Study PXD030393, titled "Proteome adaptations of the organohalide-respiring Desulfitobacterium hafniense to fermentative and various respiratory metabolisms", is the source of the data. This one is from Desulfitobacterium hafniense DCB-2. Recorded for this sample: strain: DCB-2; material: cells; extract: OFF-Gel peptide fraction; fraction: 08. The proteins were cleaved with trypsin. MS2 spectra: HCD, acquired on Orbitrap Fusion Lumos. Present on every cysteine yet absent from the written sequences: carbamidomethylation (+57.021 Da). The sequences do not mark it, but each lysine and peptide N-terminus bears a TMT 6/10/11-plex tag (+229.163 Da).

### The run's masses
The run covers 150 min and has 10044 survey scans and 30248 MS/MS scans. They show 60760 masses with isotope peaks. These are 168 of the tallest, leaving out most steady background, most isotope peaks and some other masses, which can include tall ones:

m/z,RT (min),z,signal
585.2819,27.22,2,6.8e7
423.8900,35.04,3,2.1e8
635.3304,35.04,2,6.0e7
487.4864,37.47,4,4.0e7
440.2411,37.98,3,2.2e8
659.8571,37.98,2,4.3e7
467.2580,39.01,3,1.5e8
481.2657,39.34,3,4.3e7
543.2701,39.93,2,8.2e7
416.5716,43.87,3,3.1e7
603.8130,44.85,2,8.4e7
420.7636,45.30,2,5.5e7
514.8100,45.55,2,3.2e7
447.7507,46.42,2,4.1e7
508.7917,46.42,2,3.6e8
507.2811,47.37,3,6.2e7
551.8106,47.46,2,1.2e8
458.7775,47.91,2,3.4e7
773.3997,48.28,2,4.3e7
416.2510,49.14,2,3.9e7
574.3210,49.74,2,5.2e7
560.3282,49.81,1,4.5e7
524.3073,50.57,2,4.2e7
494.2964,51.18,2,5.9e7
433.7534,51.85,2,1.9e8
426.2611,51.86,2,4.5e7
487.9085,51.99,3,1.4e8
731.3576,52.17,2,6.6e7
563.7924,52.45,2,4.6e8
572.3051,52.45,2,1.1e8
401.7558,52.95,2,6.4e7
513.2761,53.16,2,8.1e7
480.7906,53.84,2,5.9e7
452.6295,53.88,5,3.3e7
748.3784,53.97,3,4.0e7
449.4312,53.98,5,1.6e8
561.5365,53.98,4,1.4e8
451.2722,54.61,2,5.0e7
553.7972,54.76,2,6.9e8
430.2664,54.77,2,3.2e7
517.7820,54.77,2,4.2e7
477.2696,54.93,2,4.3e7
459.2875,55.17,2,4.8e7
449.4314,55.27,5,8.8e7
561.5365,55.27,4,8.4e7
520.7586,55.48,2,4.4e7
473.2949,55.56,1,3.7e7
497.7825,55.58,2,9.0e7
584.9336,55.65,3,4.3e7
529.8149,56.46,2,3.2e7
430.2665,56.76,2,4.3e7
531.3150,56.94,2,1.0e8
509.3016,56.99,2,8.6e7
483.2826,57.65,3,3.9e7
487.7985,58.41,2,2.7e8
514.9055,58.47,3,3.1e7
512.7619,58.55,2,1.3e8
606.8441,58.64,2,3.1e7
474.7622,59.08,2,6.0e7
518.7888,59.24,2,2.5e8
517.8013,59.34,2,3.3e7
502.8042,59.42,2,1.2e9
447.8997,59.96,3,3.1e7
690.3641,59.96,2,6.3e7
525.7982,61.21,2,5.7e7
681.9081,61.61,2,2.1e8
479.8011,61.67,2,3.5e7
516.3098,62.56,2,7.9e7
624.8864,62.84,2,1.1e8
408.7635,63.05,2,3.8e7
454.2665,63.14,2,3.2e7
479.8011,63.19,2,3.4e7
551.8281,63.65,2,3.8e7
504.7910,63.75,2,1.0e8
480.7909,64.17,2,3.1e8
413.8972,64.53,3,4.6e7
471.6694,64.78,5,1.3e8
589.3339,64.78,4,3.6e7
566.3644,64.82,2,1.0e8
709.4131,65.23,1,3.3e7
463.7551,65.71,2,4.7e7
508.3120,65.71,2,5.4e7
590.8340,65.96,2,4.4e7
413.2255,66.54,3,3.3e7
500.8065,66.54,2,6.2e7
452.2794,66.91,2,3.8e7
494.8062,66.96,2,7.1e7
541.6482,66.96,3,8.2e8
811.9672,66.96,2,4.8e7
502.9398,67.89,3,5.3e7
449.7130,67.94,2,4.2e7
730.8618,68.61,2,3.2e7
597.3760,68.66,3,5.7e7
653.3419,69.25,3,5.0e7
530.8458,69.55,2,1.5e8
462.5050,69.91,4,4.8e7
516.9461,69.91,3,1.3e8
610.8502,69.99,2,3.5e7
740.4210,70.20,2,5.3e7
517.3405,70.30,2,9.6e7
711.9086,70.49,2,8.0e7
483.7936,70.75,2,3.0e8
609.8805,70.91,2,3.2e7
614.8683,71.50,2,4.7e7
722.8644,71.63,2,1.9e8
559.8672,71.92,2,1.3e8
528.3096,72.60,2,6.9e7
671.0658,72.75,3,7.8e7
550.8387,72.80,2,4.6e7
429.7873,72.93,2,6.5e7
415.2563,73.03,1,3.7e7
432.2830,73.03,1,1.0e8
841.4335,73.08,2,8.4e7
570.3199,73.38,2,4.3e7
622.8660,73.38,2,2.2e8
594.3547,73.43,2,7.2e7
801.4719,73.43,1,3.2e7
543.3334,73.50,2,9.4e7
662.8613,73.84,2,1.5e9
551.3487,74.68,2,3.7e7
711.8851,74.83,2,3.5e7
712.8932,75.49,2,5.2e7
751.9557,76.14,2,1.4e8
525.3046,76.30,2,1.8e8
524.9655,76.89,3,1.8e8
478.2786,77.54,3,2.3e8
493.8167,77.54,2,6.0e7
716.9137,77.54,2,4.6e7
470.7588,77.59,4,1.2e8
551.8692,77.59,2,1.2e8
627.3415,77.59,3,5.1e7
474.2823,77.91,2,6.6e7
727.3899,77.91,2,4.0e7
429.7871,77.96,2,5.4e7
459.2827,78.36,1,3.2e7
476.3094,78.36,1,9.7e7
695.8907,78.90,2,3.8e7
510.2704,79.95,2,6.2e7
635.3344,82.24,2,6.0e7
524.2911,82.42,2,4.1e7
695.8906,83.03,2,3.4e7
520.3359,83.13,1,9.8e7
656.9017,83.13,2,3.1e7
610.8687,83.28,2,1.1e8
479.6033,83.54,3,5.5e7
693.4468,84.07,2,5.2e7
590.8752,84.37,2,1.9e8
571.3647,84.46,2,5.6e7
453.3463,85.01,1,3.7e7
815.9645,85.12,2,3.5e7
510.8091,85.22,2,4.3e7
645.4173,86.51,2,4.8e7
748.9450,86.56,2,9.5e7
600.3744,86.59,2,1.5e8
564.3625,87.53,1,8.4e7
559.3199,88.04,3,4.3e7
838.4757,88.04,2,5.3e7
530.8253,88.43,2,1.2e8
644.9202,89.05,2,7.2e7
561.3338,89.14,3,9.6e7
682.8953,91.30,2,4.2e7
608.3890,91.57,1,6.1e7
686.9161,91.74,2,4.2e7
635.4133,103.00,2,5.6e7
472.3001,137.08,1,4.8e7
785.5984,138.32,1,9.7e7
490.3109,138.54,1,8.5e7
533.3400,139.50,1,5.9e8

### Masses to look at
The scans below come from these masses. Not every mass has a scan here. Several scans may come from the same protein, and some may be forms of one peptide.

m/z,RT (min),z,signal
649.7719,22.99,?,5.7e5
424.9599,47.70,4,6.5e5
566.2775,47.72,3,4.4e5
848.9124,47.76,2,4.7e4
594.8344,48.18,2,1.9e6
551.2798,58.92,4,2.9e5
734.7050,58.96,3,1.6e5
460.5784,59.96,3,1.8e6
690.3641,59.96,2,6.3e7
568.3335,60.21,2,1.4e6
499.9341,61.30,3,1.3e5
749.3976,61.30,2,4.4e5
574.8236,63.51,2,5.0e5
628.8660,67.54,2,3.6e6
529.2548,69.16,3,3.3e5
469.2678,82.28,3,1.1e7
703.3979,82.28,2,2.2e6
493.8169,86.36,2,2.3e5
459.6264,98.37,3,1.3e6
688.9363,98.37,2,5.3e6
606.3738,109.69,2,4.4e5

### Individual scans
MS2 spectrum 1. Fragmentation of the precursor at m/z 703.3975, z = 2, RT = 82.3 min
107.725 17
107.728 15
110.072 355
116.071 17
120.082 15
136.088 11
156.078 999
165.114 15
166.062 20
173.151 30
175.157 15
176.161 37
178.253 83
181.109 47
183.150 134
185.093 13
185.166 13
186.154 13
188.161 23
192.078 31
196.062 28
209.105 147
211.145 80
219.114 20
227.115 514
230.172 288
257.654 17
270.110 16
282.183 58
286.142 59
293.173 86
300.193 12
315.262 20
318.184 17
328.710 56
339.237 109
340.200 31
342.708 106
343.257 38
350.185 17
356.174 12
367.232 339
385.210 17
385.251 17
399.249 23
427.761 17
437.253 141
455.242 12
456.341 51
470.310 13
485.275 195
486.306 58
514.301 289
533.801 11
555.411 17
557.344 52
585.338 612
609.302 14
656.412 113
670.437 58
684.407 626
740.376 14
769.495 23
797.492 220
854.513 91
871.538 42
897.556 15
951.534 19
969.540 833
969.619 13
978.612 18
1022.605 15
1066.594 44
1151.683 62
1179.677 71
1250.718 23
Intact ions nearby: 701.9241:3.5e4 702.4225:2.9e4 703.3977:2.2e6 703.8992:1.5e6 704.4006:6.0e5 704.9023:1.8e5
Leading candidate: HFAVIGDPIAH - 99%
Fragment matches: immonium H = 110.072, immonium F = 120.082, y1 = 156.078, int(PI-CO) = 183.150, y2-H2O = 209.105, int(PI) = 211.145, int(FA) = 219.114, y2 = 227.115, cleaved tag = 230.172, int(GDP) = 270.110, int(PIA) = 282.183, int(IGD) = 286.142, int(FAV) = 318.184, a1 = 339.237, y3 = 340.200, b1 = 367.232, int(VIGD) = 385.210, b5²⁺ = 399.249, b6²⁺ = 427.761, y4 = 437.253, b7²⁺ = 485.275, a2 = 486.306, b2 = 514.301, b8²⁺ = 533.801, a3 = 557.344, b3 = 585.338, y6 = 609.302, a4 = 656.412, b4 = 684.407, a5 = 769.495, b5 = 797.492, b6 = 854.513, b7-H2O = 951.534, b7 = 969.540, b8 = 1066.594, a9 = 1151.683, b9 = 1179.677, b10 = 1250.718

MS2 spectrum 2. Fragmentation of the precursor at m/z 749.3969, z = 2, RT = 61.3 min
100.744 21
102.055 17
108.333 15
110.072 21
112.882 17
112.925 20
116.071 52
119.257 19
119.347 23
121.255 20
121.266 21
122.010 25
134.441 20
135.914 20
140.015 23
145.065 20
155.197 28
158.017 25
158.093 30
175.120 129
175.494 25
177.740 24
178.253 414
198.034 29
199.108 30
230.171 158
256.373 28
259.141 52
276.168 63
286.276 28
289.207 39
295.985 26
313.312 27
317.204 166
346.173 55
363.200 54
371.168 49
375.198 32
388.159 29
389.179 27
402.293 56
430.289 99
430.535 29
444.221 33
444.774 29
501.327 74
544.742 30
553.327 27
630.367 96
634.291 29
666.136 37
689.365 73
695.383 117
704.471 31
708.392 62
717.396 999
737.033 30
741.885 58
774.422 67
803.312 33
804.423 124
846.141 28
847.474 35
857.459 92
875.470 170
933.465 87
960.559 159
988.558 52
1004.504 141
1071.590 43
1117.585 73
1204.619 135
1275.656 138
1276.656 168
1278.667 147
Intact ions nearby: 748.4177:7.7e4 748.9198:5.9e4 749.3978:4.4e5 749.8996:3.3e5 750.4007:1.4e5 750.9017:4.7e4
Leading candidate: SIAESGTIM(+15.99)STR - 99%
Fragment matches: immonium E = 102.055, y1-NH3 = 158.093, y1 = 175.120, cleaved tag = 230.171, y2-NH3 = 259.141, y2 = 276.168, a1 = 289.207, b1 = 317.204, y3-NH3 = 346.173, y3 = 363.200, a2 = 402.293, b2 = 430.289, b3 = 501.327, b4 = 630.367, b5 = 717.396, b6 = 774.422, y8-CH4SO = 804.423, a7 = 847.474, b7-H2O = 857.459, b7 = 875.470, y9-CH4SO = 933.465, a8 = 960.559, b8 = 988.558, y10-CH4SO = 1004.504, b9-CH4SO = 1071.590, b9-H2O = 1117.585, b10-H2O = 1204.619

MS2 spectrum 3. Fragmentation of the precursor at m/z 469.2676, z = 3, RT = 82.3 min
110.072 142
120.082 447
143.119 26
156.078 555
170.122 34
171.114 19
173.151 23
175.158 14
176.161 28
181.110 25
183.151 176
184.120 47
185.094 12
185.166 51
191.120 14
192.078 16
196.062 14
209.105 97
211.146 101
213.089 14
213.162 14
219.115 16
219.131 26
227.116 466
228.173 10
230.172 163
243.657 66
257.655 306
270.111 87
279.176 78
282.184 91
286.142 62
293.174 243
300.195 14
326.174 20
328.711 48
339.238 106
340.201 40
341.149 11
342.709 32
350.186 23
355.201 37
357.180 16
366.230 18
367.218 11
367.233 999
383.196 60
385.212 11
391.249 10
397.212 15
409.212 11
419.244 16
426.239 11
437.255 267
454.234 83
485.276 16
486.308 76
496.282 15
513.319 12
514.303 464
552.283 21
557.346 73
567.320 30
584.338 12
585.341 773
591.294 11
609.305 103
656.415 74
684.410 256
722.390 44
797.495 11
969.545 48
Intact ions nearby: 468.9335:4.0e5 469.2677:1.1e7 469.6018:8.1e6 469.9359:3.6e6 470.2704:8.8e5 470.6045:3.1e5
The same neutral mass as scan 1, in a different charge state and at about the same time. Shared peaks include that scan's b5, b7, b7²⁺, y1, y2, y3, y4 and y6.
Leading candidate: HFAVIGDPIAH - 99%
Fragment matches: immonium H = 110.072, immonium F = 120.082, int(AV-CO) = 143.119, y1 = 156.078, int(AV) = 171.114, int(PI-CO) = 183.151, b1²⁺ = 184.120, int(DP-CO) = 185.094, int(VI-CO) = 185.166, int(FA-CO) = 191.120, y2-H2O = 209.105, int(PI) = 211.146, int(DP) = 213.089, int(VI) = 213.162, int(FA) = 219.115, y4²⁺ = 219.131, y2 = 227.116, cleaved tag = 230.172, b2²⁺ = 257.655, int(GDP) = 270.111, int(PIA) = 282.184, int(IGD) = 286.142, b3²⁺ = 293.174, int(DPI) = 326.174, a1 = 339.238, y3 = 340.201, b4²⁺ = 342.709, b1 = 367.233, int(IGDP) = 383.196, int(VIGD) = 385.212, int(DPIA) = 397.212, y4-H2O = 419.244, y4 = 437.255, b7²⁺ = 485.276, a2 = 486.308, b2 = 514.303, y5 = 552.283, a3 = 557.346, b3 = 585.341, y6-H2O = 591.294, y6 = 609.305, a4 = 656.415, b4 = 684.410, y7 = 722.390, b5 = 797.495, b7 = 969.545

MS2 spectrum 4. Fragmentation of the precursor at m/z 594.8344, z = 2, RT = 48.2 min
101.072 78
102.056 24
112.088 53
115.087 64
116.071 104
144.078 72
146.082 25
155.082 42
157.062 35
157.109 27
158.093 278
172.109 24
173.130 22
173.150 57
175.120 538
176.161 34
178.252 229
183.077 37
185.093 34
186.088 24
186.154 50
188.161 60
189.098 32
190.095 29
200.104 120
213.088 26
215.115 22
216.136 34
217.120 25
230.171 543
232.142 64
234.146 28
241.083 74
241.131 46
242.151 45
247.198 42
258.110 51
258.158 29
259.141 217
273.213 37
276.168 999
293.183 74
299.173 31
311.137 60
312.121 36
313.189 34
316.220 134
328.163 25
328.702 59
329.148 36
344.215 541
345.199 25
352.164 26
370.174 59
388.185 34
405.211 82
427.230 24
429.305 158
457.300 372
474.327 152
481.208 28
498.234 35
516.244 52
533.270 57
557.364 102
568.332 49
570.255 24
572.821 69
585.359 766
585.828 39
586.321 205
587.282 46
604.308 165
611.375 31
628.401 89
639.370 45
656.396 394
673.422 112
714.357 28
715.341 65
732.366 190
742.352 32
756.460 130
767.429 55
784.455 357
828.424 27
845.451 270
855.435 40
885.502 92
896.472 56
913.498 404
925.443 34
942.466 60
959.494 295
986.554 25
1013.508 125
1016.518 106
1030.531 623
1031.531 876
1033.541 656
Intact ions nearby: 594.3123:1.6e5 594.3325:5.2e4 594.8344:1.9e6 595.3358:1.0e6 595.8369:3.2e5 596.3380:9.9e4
Leading candidate: NLQAQETR - 99%
Fragment matches: immonium Q = 101.072, immonium E = 102.056, immonium R-NH3 = 112.088, y1-H2O = 157.109, y1-NH3 = 158.093, int(QA-CO) = 172.109, y1 = 175.120, int(QA) = 200.104, cleaved tag = 230.171, int(LQ) = 242.151, int(QE) = 258.110, y2-H2O = 258.158, y2-NH3 = 259.141, y2 = 276.168, int(AQE-H2O) = 311.137, int(LQA) = 313.189, a1 = 316.220, int(QAQ) = 328.163, int(AQE) = 329.148, b1 = 344.215, y3-NH3 = 388.185, y3 = 405.211, a2 = 429.305, b2 = 457.300, y4-NH3 = 516.244, y4 = 533.270, a3 = 557.364, b3-NH3 = 568.332, b3 = 585.359, precursor-H2O²⁺ = 585.828, precursor-NH3²⁺ = 586.321, y5-NH3 = 587.282, y5 = 604.308, a4 = 628.401, b4-NH3 = 639.370, b4 = 656.396, y6-H2O = 714.357, y6-NH3 = 715.341, y6 = 732.366, a5 = 756.460, b5-NH3 = 767.429, b5 = 784.455, y7-NH3 = 828.424, y7 = 845.451, a6 = 885.502, b6-NH3 = 896.472, b6 = 913.498

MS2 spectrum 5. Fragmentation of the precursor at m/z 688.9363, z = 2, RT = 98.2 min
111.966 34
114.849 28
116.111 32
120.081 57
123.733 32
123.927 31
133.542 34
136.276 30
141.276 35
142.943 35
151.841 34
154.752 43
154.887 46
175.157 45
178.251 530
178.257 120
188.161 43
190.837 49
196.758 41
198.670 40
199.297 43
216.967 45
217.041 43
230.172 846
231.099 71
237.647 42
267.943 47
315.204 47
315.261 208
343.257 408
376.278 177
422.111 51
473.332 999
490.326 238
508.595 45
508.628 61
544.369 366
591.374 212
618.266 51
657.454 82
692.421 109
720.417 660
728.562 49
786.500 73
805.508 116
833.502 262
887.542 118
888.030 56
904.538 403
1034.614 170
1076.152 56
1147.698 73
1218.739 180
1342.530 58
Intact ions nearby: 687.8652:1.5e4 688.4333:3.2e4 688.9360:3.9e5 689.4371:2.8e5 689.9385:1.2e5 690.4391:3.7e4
Leading candidate: LFTEIAPK - 99%
Fragment matches: immonium F = 120.081, cleaved tag = 230.172, int(TE) = 231.099, a1 = 315.261, b1 = 343.257, y1 = 376.278, y2 = 473.332, b2 = 490.326, y3 = 544.369, b3 = 591.374, y4 = 657.454, a4 = 692.421, b4 = 720.417, y5 = 786.500, a5 = 805.508, b5 = 833.502, y6 = 887.542, b6 = 904.538, y7 = 1034.614

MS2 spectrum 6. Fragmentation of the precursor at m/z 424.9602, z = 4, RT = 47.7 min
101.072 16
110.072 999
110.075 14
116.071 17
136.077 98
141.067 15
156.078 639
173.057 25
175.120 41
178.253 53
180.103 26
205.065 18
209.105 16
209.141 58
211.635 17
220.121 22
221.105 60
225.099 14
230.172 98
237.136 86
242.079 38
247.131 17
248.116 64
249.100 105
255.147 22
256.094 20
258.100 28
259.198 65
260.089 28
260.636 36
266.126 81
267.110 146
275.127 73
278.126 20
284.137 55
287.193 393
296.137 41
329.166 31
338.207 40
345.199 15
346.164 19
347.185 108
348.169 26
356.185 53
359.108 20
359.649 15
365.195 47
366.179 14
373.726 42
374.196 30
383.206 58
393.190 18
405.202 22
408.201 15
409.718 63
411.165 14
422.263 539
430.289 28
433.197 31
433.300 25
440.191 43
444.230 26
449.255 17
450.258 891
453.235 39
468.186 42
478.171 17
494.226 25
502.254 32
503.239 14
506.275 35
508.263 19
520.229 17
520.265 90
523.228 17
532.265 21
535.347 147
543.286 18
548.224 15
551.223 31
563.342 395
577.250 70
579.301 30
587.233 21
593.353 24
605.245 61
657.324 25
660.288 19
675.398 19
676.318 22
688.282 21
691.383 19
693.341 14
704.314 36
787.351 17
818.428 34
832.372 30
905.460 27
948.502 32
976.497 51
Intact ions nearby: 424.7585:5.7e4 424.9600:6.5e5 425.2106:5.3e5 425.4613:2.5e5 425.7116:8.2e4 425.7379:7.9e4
Leading candidate: GYLM(+15.99)GDSAHHVQH - 99%
Fragment matches: immonium Q = 101.072, immonium H = 110.072, immonium Y = 136.077, y1 = 156.078, int(GD) = 173.057, int(M(+15.99)G) = 205.065, int(AH) = 209.105, int(HV-CO) = 209.141, cleaved tag = 230.172, int(HV) = 237.136, int(GDS-H2O) = 242.079, int(HH-CO) = 247.131, a1 = 259.198, int(GDS) = 260.089, y4²⁺ = 260.636, y2-H2O = 266.126, y2-NH3 = 267.110, int(HH) = 275.127, int(SAH-H2O) = 278.126, y2 = 284.137, b1 = 287.193, int(SAH) = 296.137, y5²⁺ = 329.166, int(AHH) = 346.164, y3-H2O = 365.195, y3-NH3 = 366.179, int(HHV) = 374.196, y3 = 383.206, y7²⁺ = 408.201, int(DSAH) = 411.165, a2 = 422.263, int(SAHH) = 433.197, b2 = 450.258, y9²⁺ = 494.226, y4-H2O = 502.254, y4-NH3 = 503.239, y4 = 520.265, a3 = 535.347, b3 = 563.342, y5 = 657.324, b6-CH4SO = 818.428, b7-CH4SO = 905.460, b8-CH4SO = 976.497

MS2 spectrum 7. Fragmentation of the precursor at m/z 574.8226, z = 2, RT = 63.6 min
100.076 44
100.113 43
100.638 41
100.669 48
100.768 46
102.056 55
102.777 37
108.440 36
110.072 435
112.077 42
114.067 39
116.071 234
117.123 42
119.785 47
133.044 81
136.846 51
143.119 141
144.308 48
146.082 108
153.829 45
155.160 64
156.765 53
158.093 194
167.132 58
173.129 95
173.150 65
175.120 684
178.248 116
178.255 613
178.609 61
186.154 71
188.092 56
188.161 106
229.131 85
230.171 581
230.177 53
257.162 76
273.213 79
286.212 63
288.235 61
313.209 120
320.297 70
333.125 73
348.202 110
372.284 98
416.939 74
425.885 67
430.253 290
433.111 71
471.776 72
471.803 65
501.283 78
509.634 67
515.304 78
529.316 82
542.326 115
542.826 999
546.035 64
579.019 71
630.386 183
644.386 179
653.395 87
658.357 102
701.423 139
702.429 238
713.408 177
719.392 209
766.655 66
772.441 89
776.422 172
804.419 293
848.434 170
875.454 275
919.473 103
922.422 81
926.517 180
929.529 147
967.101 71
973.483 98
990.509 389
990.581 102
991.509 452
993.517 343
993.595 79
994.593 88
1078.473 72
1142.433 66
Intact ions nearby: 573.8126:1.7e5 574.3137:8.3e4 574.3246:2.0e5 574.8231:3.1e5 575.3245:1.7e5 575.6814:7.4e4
Leading candidate: AEITCAVR - 98%
Fragment matches: immonium E = 102.056, immonium C(cam) = 133.044, y1-NH3 = 158.093, y1 = 175.120, cleaved tag = 230.171, y2-NH3 = 257.162, a1 = 273.213, int(TCA) = 333.125, b2 = 430.253, b4 = 644.386, y6 = 719.392, a5 = 776.422, b5 = 804.419, y7 = 848.434, b6 = 875.454

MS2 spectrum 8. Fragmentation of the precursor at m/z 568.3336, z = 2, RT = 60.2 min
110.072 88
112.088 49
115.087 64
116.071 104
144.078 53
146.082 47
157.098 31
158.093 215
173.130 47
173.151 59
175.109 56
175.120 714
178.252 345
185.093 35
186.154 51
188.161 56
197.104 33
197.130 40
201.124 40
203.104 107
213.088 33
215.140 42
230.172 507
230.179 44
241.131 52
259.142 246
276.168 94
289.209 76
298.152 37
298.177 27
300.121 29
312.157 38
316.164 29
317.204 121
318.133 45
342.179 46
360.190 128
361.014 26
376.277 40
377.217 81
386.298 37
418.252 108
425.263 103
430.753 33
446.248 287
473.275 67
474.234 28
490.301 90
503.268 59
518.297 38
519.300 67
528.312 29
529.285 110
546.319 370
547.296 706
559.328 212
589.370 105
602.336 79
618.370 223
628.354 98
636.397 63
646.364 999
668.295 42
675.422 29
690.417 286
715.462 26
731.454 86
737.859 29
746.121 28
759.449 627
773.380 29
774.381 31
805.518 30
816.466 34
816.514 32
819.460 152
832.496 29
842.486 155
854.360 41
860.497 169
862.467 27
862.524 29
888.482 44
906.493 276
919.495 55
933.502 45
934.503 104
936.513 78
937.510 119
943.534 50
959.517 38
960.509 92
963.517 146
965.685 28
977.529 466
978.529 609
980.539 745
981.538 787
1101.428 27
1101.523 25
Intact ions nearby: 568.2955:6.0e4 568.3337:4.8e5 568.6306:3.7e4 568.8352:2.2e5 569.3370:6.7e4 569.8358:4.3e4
Leading candidate: SETVLTTR - 99%
Fragment matches: immonium R-NH3 = 112.088, y1-NH3 = 158.093, int(TV-CO) = 173.130, int(TT-CO) = 175.109, y1 = 175.120, int(TT-H2O) = 185.093, int(LT-H2O) = 197.130, int(TV) = 201.124, int(TT) = 203.104, int(LT) = 215.140, cleaved tag = 230.172, y2-NH3 = 259.142, y2 = 276.168, a1 = 289.209, b1 = 317.204, y3-NH3 = 360.190, y3 = 377.217, a2 = 418.252, b2 = 446.248, y4-NH3 = 473.275, y4 = 490.301, a3 = 519.300, b3-H2O = 529.285, b3 = 547.296, precursor-H2O²⁺ = 559.328, y5 = 589.370, a4 = 618.370, b4-H2O = 628.354, b4 = 646.364, y6 = 690.417, a5 = 731.454, b5 = 759.449, y7 = 819.460, b6-H2O = 842.486, b6 = 860.497, b7-H2O = 943.534

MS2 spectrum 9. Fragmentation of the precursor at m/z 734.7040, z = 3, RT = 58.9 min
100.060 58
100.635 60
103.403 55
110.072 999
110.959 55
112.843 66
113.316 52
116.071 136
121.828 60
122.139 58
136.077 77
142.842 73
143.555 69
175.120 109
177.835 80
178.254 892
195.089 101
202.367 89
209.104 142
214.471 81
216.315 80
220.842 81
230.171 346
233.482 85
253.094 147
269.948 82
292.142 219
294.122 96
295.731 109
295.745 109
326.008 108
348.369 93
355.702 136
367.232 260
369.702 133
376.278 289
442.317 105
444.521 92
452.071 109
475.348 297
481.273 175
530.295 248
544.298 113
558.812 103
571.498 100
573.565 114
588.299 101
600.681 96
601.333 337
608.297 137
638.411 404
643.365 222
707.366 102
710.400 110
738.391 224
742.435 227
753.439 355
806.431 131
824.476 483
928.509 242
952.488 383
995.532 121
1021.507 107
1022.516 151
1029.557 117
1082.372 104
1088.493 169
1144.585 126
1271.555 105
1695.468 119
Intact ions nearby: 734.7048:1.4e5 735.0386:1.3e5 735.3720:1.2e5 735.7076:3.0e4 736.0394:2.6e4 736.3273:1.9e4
Leading candidate: M(+15.99)GSSVVHDDTPNIQGMIR - 90%
Fragment matches: immonium H = 110.072, y1 = 175.120, cleaved tag = 230.171, b4-CH4SO = 544.298, b4 = 608.297, b5-CH4SO = 643.365, b5 = 707.366, b6-CH4SO = 742.435, b6 = 806.431, y8 = 928.509, y9 = 1029.557, y10 = 1144.585

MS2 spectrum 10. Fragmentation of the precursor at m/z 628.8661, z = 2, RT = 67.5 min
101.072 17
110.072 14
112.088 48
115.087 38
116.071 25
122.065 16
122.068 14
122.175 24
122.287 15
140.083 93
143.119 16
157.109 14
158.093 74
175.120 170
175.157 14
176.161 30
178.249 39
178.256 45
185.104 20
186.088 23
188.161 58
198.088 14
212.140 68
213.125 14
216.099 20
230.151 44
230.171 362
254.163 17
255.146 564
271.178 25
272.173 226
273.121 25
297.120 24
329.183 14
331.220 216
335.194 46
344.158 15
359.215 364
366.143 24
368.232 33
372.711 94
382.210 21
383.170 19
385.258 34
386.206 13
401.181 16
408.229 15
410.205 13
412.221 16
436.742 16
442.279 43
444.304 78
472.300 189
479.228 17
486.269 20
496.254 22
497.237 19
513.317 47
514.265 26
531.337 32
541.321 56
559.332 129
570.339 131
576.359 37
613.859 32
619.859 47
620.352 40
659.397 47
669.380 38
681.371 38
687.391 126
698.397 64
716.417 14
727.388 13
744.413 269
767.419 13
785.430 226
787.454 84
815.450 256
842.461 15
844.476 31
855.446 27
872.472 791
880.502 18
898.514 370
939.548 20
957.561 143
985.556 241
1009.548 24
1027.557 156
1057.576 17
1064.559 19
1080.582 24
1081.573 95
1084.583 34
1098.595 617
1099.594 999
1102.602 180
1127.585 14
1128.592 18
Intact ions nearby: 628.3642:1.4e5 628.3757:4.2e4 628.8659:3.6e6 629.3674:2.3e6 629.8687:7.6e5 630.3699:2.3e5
Leading candidate: ELSQGAGLPR - 99%
Fragment matches: immonium Q = 101.072, immonium R-NH3 = 112.088, y1-H2O = 157.109, y1-NH3 = 158.093, y1 = 175.120, int(QG) = 186.088, int(SQ-H2O) = 198.088, int(SQ) = 216.099, cleaved tag = 230.171, y2-H2O = 254.163, y2-NH3 = 255.146, y2 = 272.173, int(SQG) = 273.121, int(LSQ) = 329.183, a1 = 331.220, int(SQGA) = 344.158, b1 = 359.215, y3-NH3 = 368.232, y3 = 385.258, int(LSQG) = 386.206, y4 = 442.279, a2 = 444.304, b2 = 472.300, y5 = 513.317, a3 = 531.337, b3-H2O = 541.321, b3 = 559.332, y6 = 570.339, precursor-H2O²⁺ = 619.859, precursor-NH3²⁺ = 620.352, a4 = 659.397, b4-H2O = 669.380, y7-NH3 = 681.371, b4 = 687.391, y7 = 698.397, a5 = 716.417, b5-NH3 = 727.388, b5 = 744.413, y8-H2O = 767.419, y8 = 785.430, a6 = 787.454, b6 = 815.450, a7 = 844.476, b7-NH3 = 855.446, b7 = 872.472, y9-H2O = 880.502, y9 = 898.514, a8 = 957.561, b8 = 985.556

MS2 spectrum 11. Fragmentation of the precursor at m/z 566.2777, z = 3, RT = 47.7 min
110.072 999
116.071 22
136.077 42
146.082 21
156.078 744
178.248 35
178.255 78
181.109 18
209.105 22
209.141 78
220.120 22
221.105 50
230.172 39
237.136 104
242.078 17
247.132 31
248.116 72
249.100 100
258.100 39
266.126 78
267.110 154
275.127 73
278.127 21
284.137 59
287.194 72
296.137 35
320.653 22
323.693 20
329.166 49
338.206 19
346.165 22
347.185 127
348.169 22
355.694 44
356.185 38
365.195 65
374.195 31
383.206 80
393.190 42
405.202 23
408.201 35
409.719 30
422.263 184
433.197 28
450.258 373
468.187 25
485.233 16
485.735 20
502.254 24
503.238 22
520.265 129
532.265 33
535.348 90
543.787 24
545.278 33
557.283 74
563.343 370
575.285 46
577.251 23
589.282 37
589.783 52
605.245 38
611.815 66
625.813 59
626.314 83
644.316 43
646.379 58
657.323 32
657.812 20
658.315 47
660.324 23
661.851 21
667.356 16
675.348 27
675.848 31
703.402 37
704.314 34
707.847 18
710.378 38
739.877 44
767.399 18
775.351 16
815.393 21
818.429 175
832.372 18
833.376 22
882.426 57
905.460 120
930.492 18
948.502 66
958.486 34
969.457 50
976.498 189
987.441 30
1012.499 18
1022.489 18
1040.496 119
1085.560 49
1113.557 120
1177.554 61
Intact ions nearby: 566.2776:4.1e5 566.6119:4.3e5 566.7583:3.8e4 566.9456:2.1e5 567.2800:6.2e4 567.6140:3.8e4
The same neutral mass as scan 6, at another charge and at about the same time. Recurring here: that scan's b3, y1, y2, y3, y4, y5, y5²⁺ and y7²⁺.
Leading candidate: GYLM(+15.99)GDSAHHVQH - 99%
Fragment matches: immonium H = 110.072, immonium Y = 136.077, y1 = 156.078, int(AH-CO) = 181.109, int(AH) = 209.105, int(HV-CO) = 209.141, cleaved tag = 230.172, int(HV) = 237.136, int(HH-CO) = 247.132, y2-H2O = 266.126, y2-NH3 = 267.110, int(HH) = 275.127, int(SAH-H2O) = 278.127, y2 = 284.137, b1 = 287.194, int(SAH) = 296.137, y5-NH3²⁺ = 320.653, y5²⁺ = 329.166, int(AHH) = 346.165, y3-H2O = 365.195, int(HHV) = 374.195, y3 = 383.206, y7²⁺ = 408.201, a2 = 422.263, int(SAHH) = 433.197, b2 = 450.258, y4-H2O = 502.254, y4-NH3 = 503.238, y4 = 520.265, a3 = 535.348, b3 = 563.343, b9²⁺ = 589.282, b9²⁺+i = 589.783, b4-CH4SO = 646.379, y5 = 657.323, b10²⁺ = 657.812, b5-CH4SO = 703.402, b4 = 710.378, b5 = 767.399, y7 = 815.393, b6-CH4SO = 818.429, b6 = 882.426, b7-CH4SO = 905.460, b7 = 969.457, b8-CH4SO = 976.498, y9 = 987.441, a8 = 1012.499, b8-H2O = 1022.489, b8 = 1040.496, b9-CH4SO = 1113.557, b9 = 1177.554

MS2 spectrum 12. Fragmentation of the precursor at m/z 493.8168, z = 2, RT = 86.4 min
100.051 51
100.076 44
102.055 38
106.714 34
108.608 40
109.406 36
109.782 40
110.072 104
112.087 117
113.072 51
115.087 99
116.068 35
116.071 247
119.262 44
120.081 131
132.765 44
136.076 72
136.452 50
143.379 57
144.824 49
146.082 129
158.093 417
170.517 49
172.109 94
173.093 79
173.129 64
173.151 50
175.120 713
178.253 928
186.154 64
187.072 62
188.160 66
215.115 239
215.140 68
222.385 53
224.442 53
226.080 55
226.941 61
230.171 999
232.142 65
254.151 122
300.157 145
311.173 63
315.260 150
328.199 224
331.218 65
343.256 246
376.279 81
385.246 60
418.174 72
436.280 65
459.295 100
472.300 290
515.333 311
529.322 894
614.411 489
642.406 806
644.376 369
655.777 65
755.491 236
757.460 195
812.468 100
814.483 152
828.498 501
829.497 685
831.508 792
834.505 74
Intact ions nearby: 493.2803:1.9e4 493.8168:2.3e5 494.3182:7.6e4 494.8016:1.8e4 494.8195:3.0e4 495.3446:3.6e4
Leading candidate: IEGILGR - 95%
Fragment matches: immonium E = 102.055, immonium R-NH3 = 112.087, y1-NH3 = 158.093, y1 = 175.120, y2-NH3 = 215.115, cleaved tag = 230.171, y2 = 232.142, int(EGI) = 300.157, a1 = 315.260, y3-NH3 = 328.199, b1 = 343.256, b2 = 472.300, y5 = 515.333, b3 = 529.322, a4 = 614.411, b4 = 642.406, y6 = 644.376, b5 = 755.491

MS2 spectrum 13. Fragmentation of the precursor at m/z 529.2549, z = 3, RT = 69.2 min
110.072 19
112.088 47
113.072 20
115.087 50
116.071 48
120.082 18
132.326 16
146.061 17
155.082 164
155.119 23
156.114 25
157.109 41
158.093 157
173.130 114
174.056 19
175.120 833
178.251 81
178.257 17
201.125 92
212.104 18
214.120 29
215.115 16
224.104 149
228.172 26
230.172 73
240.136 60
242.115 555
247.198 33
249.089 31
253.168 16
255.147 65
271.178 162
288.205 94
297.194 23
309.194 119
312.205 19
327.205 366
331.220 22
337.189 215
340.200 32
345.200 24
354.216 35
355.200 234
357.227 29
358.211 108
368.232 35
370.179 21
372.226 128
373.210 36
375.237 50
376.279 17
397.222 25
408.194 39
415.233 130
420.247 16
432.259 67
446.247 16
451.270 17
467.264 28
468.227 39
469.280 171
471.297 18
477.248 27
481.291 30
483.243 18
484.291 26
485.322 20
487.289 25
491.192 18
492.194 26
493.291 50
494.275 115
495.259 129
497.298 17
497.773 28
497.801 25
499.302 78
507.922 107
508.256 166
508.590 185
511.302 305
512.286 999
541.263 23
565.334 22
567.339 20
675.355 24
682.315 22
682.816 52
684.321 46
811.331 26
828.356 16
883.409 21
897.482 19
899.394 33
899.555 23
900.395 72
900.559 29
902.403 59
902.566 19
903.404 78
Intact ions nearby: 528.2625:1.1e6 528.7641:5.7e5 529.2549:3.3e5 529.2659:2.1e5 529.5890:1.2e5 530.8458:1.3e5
Leading candidate: none found

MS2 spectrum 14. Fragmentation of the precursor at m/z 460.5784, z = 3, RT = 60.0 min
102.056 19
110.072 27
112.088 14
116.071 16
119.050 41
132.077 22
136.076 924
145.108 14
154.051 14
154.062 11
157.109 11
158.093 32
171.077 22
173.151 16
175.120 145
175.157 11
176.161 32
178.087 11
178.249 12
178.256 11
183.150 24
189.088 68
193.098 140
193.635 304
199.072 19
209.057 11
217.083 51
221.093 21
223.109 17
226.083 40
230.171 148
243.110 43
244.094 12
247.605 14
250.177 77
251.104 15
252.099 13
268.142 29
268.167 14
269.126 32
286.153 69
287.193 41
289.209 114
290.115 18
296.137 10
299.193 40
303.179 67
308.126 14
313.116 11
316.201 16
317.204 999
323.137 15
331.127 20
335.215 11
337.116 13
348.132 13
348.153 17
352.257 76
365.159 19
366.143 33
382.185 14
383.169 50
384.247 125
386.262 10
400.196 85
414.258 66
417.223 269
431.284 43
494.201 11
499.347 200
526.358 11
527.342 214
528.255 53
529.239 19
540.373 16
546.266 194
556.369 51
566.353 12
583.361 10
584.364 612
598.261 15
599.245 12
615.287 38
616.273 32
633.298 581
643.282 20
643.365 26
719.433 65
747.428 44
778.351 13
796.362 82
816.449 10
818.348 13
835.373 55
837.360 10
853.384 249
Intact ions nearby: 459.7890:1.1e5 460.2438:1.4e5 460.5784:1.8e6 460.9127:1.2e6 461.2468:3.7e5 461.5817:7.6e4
Leading candidate: SPIGYSENQR - 99%
Fragment matches: immonium E = 102.056, immonium R-NH3 = 112.088, immonium Y = 136.076, y1-H2O = 157.109, y1-NH3 = 158.093, y1 = 175.120, int(SE-CO) = 189.088, int(GY-CO) = 193.098, int(SE-H2O) = 199.072, int(SE) = 217.083, int(GY) = 221.093, int(YS-CO) = 223.109, int(EN-H2O) = 226.083, cleaved tag = 230.171, int(NQ) = 243.110, int(EN) = 244.094, int(YS) = 251.104, int(PIG) = 268.167, y2-NH3 = 286.153, a1 = 289.209, int(GYS-H2O) = 290.115, y2 = 303.179, int(GYS) = 308.126, int(SEN-H2O) = 313.116, b1 = 317.204, int(SEN) = 331.127, a2 = 386.262, y3-NH3 = 400.196, b2 = 414.258, y3 = 417.223, a3 = 499.347, b3 = 527.342, y4-H2O = 528.255, y4-NH3 = 529.239, y4 = 546.266, a4 = 556.369, b4-H2O = 566.353, b4 = 584.364, y5-H2O = 615.287, y5-NH3 = 616.273, y5 = 633.298, a5 = 719.433, b5 = 747.428, y6-H2O = 778.351, y6 = 796.362, b6-H2O = 816.449, y7-H2O = 835.373, y7 = 853.384

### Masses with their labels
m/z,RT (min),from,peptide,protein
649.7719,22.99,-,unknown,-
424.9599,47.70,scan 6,GYLM(+15.99)GDSAHHVQH,Uncharacterized protein (B8FP39)
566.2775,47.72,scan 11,GYLM(+15.99)GDSAHHVQH,Uncharacterized protein (B8FP39)
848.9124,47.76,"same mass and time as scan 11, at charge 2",GYLM(+15.99)GDSAHHVQH,Uncharacterized protein (B8FP39)
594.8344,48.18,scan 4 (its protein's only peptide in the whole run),NLQAQETR,DUF4349 domain-containing protein (B8FXE2) (rests on one peptide)
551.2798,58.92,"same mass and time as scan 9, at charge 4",M(+15.99)GSSVVHDDTPNIQGMIR,rpmD
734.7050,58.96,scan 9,M(+15.99)GSSVVHDDTPNIQGMIR,rpmD
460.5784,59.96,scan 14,SPIGYSENQR,rpmD
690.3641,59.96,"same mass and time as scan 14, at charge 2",SPIGYSENQR,rpmD
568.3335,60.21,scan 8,SETVLTTR,LPXTG-motif cell wall anchor domain protein (B8FUN8)
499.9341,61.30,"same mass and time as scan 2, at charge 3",SIAESGTIM(+15.99)STR,LPXTG-motif cell wall anchor domain protein (B8FUN8)
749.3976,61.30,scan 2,SIAESGTIM(+15.99)STR,LPXTG-motif cell wall anchor domain protein (B8FUN8)
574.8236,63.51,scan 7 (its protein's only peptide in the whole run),AEITCAVR,Isoprenyl transferase (B8FRG1) (rests on one peptide)
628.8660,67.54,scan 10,ELSQGAGLPR,Uncharacterized protein (B8FP39)
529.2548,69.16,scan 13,unknown,-
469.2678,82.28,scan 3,HFAVIGDPIAH,aroE
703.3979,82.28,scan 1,HFAVIGDPIAH,aroE
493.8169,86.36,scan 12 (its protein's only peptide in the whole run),IEGILGR,"Transcriptional regulator, CdaR (B8FTE4) (rests on one peptide)"
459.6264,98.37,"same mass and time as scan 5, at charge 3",LFTEIAPK,rplQ
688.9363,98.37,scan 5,LFTEIAPK,rplQ
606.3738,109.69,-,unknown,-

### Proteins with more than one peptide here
- Scans 2 and 8: 2 peptides of LPXTG-motif cell wall anchor domain protein (Dhaf_4303, B8FUN8). These scans cover residues 270-281 and 1582-1589 of its 2122 residues.
- Scans 6, 10 and 11: 2 peptides of Uncharacterized protein (Dhaf_1512, B8FP39). These scans cover residues 44-53 and 108-120 of its 222 residues.
- Scans 9 and 14: 2 peptides of Large ribosomal subunit protein uL30 (rpmD, B8G1Y4). These scans cover residues 10-19 and 30-47 of its 60 residues.